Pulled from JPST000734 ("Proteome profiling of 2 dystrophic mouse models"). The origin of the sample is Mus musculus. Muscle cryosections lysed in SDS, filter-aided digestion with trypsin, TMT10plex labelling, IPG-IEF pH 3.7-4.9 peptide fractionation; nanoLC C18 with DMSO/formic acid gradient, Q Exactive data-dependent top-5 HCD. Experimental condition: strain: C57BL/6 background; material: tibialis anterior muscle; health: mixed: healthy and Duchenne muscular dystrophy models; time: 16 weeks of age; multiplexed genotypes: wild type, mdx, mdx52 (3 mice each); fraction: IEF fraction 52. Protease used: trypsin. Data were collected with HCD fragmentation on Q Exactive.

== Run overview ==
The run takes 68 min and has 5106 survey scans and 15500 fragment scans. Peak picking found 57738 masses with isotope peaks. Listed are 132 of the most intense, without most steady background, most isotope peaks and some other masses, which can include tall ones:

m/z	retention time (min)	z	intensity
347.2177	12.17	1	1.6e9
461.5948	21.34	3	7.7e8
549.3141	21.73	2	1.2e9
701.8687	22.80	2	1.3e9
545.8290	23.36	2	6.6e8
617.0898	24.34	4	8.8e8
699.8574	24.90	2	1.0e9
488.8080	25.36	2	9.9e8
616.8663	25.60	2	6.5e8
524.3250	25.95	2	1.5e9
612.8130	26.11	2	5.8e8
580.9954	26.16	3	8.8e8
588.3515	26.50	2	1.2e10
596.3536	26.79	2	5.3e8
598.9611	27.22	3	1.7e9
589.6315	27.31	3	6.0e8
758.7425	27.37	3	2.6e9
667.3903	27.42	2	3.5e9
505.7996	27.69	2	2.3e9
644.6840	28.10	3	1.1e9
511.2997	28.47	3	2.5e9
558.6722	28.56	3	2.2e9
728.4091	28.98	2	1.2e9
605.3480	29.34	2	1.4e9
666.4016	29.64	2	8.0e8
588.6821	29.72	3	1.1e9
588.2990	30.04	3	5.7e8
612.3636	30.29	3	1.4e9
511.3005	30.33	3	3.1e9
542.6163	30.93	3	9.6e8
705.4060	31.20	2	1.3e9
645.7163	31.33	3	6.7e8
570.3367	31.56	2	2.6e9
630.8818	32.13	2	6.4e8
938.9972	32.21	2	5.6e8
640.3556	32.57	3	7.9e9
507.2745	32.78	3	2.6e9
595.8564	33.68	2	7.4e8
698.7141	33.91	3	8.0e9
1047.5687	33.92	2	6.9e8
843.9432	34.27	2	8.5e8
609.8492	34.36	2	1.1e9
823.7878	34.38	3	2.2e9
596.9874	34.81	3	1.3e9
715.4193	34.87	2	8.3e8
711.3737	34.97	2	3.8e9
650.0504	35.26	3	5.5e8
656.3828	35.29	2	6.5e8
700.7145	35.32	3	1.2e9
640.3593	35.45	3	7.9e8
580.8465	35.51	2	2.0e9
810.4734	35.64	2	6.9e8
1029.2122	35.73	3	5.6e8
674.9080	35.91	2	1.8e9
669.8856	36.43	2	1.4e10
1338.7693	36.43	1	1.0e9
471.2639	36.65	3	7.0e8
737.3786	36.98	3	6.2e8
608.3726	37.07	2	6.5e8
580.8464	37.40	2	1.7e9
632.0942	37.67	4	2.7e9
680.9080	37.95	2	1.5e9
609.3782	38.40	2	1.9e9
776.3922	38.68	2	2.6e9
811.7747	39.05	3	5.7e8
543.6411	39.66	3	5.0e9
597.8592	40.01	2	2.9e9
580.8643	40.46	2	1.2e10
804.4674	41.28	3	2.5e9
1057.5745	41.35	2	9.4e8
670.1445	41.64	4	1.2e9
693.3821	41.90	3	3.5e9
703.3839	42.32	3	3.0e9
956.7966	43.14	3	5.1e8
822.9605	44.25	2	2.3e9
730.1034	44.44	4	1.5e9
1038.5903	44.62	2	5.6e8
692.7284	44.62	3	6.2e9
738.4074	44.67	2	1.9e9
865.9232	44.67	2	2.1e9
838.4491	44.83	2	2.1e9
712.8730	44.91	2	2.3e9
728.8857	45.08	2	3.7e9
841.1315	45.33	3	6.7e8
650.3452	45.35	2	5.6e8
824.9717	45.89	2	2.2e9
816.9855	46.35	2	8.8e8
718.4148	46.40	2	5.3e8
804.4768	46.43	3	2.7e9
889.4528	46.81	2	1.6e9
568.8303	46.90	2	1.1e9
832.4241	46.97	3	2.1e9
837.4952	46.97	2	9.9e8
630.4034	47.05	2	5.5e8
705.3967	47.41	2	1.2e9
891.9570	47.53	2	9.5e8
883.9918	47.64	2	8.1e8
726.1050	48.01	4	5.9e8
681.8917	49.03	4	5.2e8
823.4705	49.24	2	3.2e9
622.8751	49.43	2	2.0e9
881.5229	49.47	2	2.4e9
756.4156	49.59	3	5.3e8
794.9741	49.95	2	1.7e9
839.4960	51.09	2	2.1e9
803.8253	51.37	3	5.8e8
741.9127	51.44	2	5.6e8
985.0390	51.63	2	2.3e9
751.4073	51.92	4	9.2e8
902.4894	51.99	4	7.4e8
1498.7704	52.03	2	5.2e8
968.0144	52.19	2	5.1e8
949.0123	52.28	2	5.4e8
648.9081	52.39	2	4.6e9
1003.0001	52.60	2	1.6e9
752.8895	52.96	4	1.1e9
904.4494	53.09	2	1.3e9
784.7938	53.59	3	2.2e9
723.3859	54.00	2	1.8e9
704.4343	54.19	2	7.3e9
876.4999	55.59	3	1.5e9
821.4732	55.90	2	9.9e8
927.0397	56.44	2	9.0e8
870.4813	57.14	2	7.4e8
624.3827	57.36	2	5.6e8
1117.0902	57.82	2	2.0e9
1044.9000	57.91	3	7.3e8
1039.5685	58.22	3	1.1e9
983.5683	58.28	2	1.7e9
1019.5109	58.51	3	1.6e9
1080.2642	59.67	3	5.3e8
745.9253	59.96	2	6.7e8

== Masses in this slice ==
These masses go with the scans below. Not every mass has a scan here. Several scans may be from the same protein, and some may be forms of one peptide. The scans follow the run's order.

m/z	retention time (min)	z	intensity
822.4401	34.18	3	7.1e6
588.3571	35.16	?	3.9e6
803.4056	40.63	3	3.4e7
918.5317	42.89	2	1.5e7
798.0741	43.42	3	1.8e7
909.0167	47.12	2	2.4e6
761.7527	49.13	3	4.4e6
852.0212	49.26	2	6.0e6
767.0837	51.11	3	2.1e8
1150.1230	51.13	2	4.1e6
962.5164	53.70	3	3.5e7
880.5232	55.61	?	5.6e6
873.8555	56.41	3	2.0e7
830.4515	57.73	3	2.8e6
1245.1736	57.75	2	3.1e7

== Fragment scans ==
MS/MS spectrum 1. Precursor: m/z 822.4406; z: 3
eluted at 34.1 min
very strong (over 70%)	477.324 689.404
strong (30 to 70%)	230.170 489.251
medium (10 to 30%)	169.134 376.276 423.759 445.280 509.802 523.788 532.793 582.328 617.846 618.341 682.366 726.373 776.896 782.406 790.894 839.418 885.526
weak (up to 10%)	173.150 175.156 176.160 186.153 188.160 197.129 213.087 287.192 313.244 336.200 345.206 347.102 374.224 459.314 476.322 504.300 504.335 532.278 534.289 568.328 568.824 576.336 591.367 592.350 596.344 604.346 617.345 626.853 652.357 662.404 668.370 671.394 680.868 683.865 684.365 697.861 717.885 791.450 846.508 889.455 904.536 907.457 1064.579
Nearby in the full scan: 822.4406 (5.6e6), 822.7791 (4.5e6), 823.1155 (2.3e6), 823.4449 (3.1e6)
Potential peptides: {"[TMT6plex]-GSDK[TMT6plex]W[Dioxidation]VAC[Carbamidomethyl]GEPVPDTK[TMT6plex]": 0.90}
Source protein: Titin (Ttn, A2ASS6)
Assigned peaks:
169.134: int(PV-28)
197.129: int(PV)
213.087: int(PD)
230.170: intact tag
287.192: b1
336.200: y4-18(2+)
345.206: y4(2+)
347.102: int(C[Carbamidomethyl]GE)
374.224: b2
376.276: y1
423.759: b4(2+)
459.314: y2-18
477.324: y2
489.251: b3
523.788: b5-18(2+)
532.793: b5(2+)
576.336: int(K[TMT6plex]W[Dioxidation])
582.328: b6(2+)
592.350: y3
617.846: b7(2+)
671.394: y4-18
689.404: y4
697.861: b8(2+)
726.373: b9(2+)
790.894: b10(2+)
839.418: b11(2+)
846.508: b4
885.526: y6
1064.579: b5

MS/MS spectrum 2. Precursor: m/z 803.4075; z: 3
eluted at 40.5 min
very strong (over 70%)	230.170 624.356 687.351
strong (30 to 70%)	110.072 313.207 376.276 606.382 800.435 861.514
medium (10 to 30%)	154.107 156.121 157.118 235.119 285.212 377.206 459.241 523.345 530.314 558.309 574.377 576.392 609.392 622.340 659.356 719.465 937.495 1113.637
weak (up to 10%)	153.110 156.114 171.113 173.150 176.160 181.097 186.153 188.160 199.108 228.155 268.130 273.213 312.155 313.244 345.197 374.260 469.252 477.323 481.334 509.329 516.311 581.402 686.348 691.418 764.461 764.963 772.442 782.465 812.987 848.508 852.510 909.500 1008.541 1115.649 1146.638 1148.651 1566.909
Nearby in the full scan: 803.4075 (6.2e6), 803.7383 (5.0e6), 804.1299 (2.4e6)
Potential peptides: {"[TMT6plex]-N[Deamidated]NVEIHPTSNC[Carbamidomethyl]EIM[Oxidation]FK[TMT6plex]": 0.90}
Source protein: Titin (Ttn, A2ASS6)
Assigned peaks:
110.072: imm H
230.170: intact tag
345.197: b1
376.276: y1
459.241: b2
469.252: b6(2+)
523.345: y2
530.314: a3
558.309: b3
606.382: y3-64
659.356: a4
687.351: b4
719.465: y4-64
772.442: a5
800.435: b5
848.508: y5-64
909.500: a6
937.495: b6
1008.541: y6-64

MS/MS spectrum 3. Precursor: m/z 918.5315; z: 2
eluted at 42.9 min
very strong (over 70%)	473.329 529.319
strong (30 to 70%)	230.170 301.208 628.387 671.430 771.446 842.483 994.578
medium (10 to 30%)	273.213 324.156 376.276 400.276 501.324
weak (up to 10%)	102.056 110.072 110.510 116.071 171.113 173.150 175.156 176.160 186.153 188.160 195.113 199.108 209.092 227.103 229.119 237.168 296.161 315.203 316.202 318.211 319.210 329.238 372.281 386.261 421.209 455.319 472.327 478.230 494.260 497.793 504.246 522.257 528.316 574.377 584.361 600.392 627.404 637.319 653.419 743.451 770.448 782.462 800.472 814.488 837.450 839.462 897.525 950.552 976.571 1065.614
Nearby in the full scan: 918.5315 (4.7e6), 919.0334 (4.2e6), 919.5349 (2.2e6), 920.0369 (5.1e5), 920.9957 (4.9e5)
Potential peptides: {"[TMT6plex]-AVEVE[Methyl]APPEPTPK[TMT6plex]": 0.90}
Source protein: Titin (Ttn, A2ASS6)
Assigned peaks:
102.056: imm E
171.113: int(PT-28)
195.113: int(PP)
199.108: int(PT)
209.092: int(PE-18)
227.103: int(PE)
229.119: int(VE)
230.170: intact tag
273.213: a1
296.161: int(PTP)
301.208: b1
324.156: int(PPE)
372.281: a2
376.276: y1
400.276: b2
421.209: int(PPEP)
455.319: y2-18
473.329: y2
497.793: y7(2+)
501.324: a3
522.257: int(PPEPT)
529.319: b3
574.377: y3
600.392: a4
628.387: b4
653.419: y4-18
671.430: y4
743.451: a5
771.446: b5
782.462: y5-18
800.472: y5
814.488: a6
842.483: b6
897.525: y6
976.571: y7-18
994.578: y7
1065.614: y8

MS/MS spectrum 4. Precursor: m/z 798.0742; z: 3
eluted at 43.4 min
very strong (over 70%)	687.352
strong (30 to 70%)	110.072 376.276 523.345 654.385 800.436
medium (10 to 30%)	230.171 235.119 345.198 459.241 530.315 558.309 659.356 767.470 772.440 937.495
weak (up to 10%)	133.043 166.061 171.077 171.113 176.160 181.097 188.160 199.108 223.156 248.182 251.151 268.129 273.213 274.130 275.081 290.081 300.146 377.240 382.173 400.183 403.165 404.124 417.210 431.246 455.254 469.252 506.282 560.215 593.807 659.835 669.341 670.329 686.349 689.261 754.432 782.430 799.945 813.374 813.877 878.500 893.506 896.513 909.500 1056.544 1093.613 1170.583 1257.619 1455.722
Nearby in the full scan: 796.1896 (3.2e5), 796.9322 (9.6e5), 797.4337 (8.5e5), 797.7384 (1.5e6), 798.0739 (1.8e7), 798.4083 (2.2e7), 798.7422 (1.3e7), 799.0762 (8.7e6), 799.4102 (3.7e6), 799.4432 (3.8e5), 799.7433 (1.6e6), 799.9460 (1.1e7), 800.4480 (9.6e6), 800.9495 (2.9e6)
Against scan 2, this peptide measures about 16.00 Da lighter. Recurring here: that scan's b2, b3, b4, b5, b6, b6(2+), y1 and y2.
Potential peptides: {"[TMT6plex]-N[Deamidated]NVEIHPTSNC[Carbamidomethyl]EIMFK[TMT6plex]": 0.95}
Source protein: Titin (Ttn, A2ASS6)
Assigned peaks:
110.072: imm H
133.043: imm C(cam)
171.113: int(PT-28)
181.097: int(PT-18)
199.108: int(PT)
223.156: int(IH-28)
230.171: intact tag
235.119: int(HP)
251.151: int(IH)
275.081: int(NC[Carbamidomethyl])
290.081: int(C[Carbamidomethyl]E)
345.198: b1
376.276: y1
400.183: int(PTSN)
403.165: int(C[Carbamidomethyl]EI)
404.124: int(NC[Carbamidomethyl]E)
431.246: a2
459.241: b2
469.252: b6(2+)
523.345: y2
530.315: a3
558.309: b3
560.215: int(PTSNC[Carbamidomethyl])
654.385: y3
659.356: a4
659.835: b10-18(2+)
669.341: b4-18
670.329: b4-17
687.352: b4
689.261: int(PTSNC[Carbamidomethyl]E)
767.470: y4
772.440: a5
782.430: b5-18
800.436: b5
813.374: b12(2+)
813.877: b12(2+) isotope
878.500: y5-18
896.513: y5
909.500: a6
937.495: b6
1056.544: y6
1170.583: y7
1257.619: y8
1455.722: y10

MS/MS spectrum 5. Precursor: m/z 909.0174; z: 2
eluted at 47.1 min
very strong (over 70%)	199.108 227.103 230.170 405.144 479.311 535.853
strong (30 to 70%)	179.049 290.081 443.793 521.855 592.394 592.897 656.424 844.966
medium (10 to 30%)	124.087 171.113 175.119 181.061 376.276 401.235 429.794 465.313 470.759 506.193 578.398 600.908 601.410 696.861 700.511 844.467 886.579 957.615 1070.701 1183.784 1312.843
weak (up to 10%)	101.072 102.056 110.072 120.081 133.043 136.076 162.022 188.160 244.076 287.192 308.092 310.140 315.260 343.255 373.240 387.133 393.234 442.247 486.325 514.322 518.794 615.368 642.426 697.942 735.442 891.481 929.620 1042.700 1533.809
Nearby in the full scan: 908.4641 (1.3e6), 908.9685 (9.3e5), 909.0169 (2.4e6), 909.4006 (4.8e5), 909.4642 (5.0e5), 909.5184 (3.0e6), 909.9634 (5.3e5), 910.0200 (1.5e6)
Potential peptides: {"[TMT6plex]-LK[TMT6plex]GEALLQTPEC[Carbamidomethyl]": 0.99}
Source protein: Titin (Ttn, A2ASS6)
Assigned peaks:
101.072: imm Q
102.056: imm E
133.043: imm C(cam)
179.049: y1
230.170: intact tag
290.081: y2-18
308.092: y2
315.260: a1
343.255: b1
387.133: y3-18
405.144: y3
506.193: y4
535.853: b6(2+)
592.394: b7(2+)
592.897: b7(2+) isotope
615.368: int(K[TMT6plex]GEA)
656.424: b8(2+)
697.942: b9-18(2+)
700.511: b2
886.579: b4
929.620: a5
957.615: b5
1042.700: a6
1070.701: b6
1183.784: b7

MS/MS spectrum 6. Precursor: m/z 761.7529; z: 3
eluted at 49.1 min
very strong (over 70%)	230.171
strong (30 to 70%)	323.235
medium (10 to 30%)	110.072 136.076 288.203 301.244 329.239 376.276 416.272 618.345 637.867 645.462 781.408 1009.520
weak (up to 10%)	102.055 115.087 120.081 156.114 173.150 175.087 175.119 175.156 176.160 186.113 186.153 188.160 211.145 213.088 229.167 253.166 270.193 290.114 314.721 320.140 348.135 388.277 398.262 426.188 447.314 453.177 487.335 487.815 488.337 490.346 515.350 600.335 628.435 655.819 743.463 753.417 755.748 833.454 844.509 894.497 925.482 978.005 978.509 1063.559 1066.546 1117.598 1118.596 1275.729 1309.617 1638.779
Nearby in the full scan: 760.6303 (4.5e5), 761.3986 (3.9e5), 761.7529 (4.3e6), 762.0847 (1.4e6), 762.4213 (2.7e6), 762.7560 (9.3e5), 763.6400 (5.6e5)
Potential peptides: {"[TMT6plex]-VSW[Oxidation]YLDGNEITDLRK[TMT6plex]": 0.90}
Source protein: Titin (Ttn, A2ASS6)
Assigned peaks:
102.055: imm E
136.076: imm Y
230.171: intact tag
270.193: int(LR)
290.114: int(SW[Oxidation])
301.244: a1
314.721: y3-17(2+)
323.235: y3(2+)
329.239: b1
376.276: y1
388.277: a2
398.262: b2-18
416.272: b2
453.177: int(SW[Oxidation]Y)
487.815: y6(2+)
515.350: y2-17
600.335: b3-18
618.345: b3
628.435: y3-17
637.867: y9(2+)
645.462: y3
743.463: y4-17
753.417: a4
755.748: p-18(3+)
781.408: b4
833.454: y12(2+)
844.509: y5-17
894.497: b5
925.482: y13-18(2+)
978.005: y14(2+)
978.509: y14(2+) isotope
1009.520: b6
1066.546: b7
1309.617: b9
1638.779: b12

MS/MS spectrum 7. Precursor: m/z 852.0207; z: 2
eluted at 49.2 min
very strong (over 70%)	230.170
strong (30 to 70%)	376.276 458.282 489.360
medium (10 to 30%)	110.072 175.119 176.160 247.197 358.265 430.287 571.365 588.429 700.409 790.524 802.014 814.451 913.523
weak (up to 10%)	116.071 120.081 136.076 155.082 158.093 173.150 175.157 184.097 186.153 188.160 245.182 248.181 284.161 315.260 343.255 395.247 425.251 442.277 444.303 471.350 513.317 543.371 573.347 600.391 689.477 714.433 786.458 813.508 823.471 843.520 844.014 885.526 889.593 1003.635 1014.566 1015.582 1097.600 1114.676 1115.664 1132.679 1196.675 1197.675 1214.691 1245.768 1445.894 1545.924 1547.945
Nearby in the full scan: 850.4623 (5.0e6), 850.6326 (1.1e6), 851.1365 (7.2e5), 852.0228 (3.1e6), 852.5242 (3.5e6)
Potential peptides: {"[TMT6plex]-K[Succinyl]IENVTTVLK[TMT6plex]": 0.90}
Source protein: Titin (Ttn, A2ASS6)
Assigned peaks:
230.170: intact tag
358.265: y1-18
376.276: y1
430.287: a1
458.282: b1
471.350: y2-18
489.360: y2
543.371: a2
571.365: b2
588.429: y3
689.477: y4
700.409: b3
786.458: a4
790.524: y5
814.451: b4
885.526: a5
889.593: y6
913.523: b5
1003.635: y7
1014.566: b6
1097.600: b7-18
1114.676: y8-18
1132.679: y8
1196.675: b8-18
1197.675: b8-18 isotope
1214.691: b8
1245.768: y9

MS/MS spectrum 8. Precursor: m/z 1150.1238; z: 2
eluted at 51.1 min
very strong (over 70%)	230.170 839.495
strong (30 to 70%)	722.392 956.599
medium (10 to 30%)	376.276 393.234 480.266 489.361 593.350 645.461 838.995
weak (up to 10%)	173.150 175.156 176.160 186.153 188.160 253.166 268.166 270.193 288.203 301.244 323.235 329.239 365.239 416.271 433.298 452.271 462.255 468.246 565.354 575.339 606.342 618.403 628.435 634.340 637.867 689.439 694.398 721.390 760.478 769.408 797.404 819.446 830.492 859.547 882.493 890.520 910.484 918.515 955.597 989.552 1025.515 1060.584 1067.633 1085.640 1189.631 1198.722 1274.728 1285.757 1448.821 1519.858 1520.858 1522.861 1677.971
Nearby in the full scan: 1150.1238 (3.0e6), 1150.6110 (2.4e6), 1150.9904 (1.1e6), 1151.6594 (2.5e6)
Compared with scan 6, the neutral mass is about 16.00 Da heavier. The peaks in common include scan 6's b1, b2, y1, y3 and y9(2+). Shifted by that mass: that scan's b3 to 634.340, b4 to 797.404, b5 to 910.484, b6 to 1025.515.
Potential peptides: {"[TMT6plex]-VSW[Dioxidation]YLDGNEITDLRK[TMT6plex]": 0.90}
Source protein: Titin (Ttn, A2ASS6)
Assigned peaks:
230.170: intact tag
301.244: a1
329.239: b1
376.276: y1
416.271: b2
606.342: a3
628.435: y3-17
634.340: b3
637.867: y9(2+)
645.461: y3
769.408: a4
797.404: b4
882.493: a5
910.484: b5
1025.515: b6
1274.728: y9

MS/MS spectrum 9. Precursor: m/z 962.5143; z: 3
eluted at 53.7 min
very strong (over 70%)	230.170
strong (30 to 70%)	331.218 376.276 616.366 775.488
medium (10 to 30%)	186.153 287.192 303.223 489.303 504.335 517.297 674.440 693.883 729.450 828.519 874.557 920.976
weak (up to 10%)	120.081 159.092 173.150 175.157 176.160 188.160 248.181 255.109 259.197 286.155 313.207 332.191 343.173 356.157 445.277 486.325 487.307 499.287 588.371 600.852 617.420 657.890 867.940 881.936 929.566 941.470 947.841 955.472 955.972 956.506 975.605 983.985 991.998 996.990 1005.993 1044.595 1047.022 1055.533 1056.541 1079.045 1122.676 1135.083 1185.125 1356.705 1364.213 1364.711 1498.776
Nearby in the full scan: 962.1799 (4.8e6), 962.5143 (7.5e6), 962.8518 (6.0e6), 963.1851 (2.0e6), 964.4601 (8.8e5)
Potential peptides: {"[TMT6plex]-TWVLVTDRADSC[Carbamidomethyl]EFTVTGLQK[TMT6plex] with an M+1 precursor": 0.99}
Source protein: Titin (Ttn, A2ASS6)
Assigned peaks:
120.081: imm F
159.092: imm W
230.170: intact tag
286.155: int(WV)
303.223: a1
331.218: b1
343.173: int(DRA)
376.276: y1
486.325: y2-18
487.307: y2-17
489.303: a2
499.287: b2-18
504.335: y2
517.297: b2
588.371: a3
600.852: b8(2+)
616.366: b3
617.420: y3
674.440: y4
693.883: b10(2+)
729.450: b4
775.488: y5
828.519: b5
874.557: y6
881.936: b13(2+)
920.976: y14(2+)
929.566: b6
955.472: b14(2+)
955.972: b14(2+) isotope
956.506: p-17(3+)
975.605: y7
996.990: b15-18(2+)
1005.993: b15(2+)
1044.595: b7
1047.022: b16-17(2+)
1055.533: b16(2+)
1122.676: y8
1135.083: y18(2+)
1498.776: y11

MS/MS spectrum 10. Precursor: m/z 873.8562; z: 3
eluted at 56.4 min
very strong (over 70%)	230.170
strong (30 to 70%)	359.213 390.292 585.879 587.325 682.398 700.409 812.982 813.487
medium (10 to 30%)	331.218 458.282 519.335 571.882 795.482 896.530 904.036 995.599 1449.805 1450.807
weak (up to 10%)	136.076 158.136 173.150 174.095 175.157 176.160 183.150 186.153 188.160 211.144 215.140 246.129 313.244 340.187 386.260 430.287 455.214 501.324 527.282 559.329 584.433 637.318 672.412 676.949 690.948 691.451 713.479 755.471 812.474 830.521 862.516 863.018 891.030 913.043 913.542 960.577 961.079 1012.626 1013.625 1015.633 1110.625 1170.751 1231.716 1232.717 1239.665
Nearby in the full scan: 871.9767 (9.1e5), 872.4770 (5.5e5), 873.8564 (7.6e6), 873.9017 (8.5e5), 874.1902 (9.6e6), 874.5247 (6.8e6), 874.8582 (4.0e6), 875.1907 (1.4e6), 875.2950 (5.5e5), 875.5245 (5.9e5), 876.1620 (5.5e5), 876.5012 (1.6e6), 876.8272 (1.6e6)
Potential peptides: {"[TMT6plex]-EVELLK[TMT6plex]PIEDVTIYE[Methyl]K[TMT6plex]": 0.90}
Source protein: Titin (Ttn, A2ASS6)
Assigned peaks:
136.076: imm Y
183.150: int(PI-28)
211.144: int(PI)
215.140: int(TI)
230.170: intact tag
331.218: a1
340.187: int(PIE)
359.213: b1
430.287: a2
455.214: int(PIED)
458.282: b2
501.324: y2-18
519.335: y2
559.329: a3
584.433: int(LLK[TMT6plex])
585.879: b6(2+)
587.325: b3
672.412: a4
682.398: y3
690.948: b8(2+)
691.451: b8(2+) isotope
700.409: b4
713.479: int(ELLK[TMT6plex])
755.471: b9(2+)
795.482: y4
812.982: b10(2+)
813.487: b5
862.516: b11(2+)
863.018: b11(2+) isotope
896.530: y5
904.036: y11(2+)
913.043: b12(2+)
913.542: b12(2+) isotope
960.577: y12(2+)
961.079: y12(2+) isotope
995.599: y6
1110.625: y7
1170.751: b6
1239.665: y8
1449.805: y10
1450.807: y10 isotope

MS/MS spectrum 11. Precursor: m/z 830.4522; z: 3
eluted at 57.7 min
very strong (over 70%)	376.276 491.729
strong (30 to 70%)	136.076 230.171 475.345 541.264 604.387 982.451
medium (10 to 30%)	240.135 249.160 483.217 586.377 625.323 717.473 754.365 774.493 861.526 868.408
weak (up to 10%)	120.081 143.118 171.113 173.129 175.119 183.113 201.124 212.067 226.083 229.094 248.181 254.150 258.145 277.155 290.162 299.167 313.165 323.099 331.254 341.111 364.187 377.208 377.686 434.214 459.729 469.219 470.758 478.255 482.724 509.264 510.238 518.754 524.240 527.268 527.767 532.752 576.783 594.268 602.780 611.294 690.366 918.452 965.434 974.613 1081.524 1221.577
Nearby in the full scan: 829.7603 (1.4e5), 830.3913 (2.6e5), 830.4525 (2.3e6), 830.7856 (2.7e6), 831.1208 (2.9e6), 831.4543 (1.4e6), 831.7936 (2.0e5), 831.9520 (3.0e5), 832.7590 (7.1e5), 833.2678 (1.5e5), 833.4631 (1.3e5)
Potential peptides: {"[TMT6plex]-M[Oxidation]TFENNVASLYLSGIEVK[TMT6plex]": 0.99}
Source protein: Titin (Ttn, A2ASS6)
Assigned peaks:
120.081: imm F
136.076: imm Y
143.118: int(VA-28)
171.113: int(VA)
173.129: int(SL-28)
183.113: int(SL-18)
201.124: int(SL)
229.094: int(NN)
230.171: intact tag
240.135: int(VAS-18)
249.160: int(LY-28)
258.145: int(VAS)
277.155: int(LY)
364.187: int(SLY)
376.276: y1
377.208: b1
475.345: y2
478.255: b2
586.377: y3-18
604.387: y3
625.323: b3
690.366: b4-64
717.473: y4
754.365: b4
774.493: y5
861.526: y6
868.408: b5
918.452: b6-64
965.434: b6-17
974.613: y7
982.451: b6
1081.524: b7
1221.577: b9-18

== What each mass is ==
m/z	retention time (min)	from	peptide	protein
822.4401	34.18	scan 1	[TMT6plex]-GSDK[TMT6plex]W[Dioxidation]VAC[Carbamidomethyl]GEPVPDTK[TMT6plex]	Ttn
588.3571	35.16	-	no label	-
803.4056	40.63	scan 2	[TMT6plex]-N[Deamidated]NVEIHPTSNC[Carbamidomethyl]EIM[Oxidation]FK[TMT6plex]	Ttn
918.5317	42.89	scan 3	[TMT6plex]-AVEVE[Methyl]APPEPTPK[TMT6plex]	Ttn
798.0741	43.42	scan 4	[TMT6plex]-N[Deamidated]NVEIHPTSNC[Carbamidomethyl]EIMFK[TMT6plex]	Ttn
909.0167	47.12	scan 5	[TMT6plex]-LK[TMT6plex]GEALLQTPEC[Carbamidomethyl]	Ttn
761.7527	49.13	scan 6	[TMT6plex]-VSW[Oxidation]YLDGNEITDLRK[TMT6plex]	Ttn
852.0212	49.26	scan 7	[TMT6plex]-K[Succinyl]IENVTTVLK[TMT6plex]	Ttn
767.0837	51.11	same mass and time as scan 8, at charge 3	[TMT6plex]-VSW[Dioxidation]YLDGNEITDLRK[TMT6plex]	Ttn
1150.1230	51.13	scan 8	[TMT6plex]-VSW[Dioxidation]YLDGNEITDLRK[TMT6plex]	Ttn
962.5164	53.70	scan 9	[TMT6plex]-TWVLVTDRADSC[Carbamidomethyl]EFTVTGLQK[TMT6plex] with an M+1 precursor	Ttn
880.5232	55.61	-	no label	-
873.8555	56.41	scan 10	[TMT6plex]-EVELLK[TMT6plex]PIEDVTIYE[Methyl]K[TMT6plex]	Ttn
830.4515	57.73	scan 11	[TMT6plex]-M[Oxidation]TFENNVASLYLSGIEVK[TMT6plex]	Ttn
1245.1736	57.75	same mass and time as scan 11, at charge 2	[TMT6plex]-M[Oxidation]TFENNVASLYLSGIEVK[TMT6plex]	Ttn

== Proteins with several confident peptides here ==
- Scans 1, 2, 3, 4, 5, 6, 7, 8, 9, 10 and 11: 9 peptides of Titin (Ttn, A2ASS6). These scans cover residues 5422-5439, 5781-5795, 5941-5950, 9174-9189, 12775-12787, 13185-13200, 13930-13941, 14924-14944 and 15419-15434 of its 35213 residues.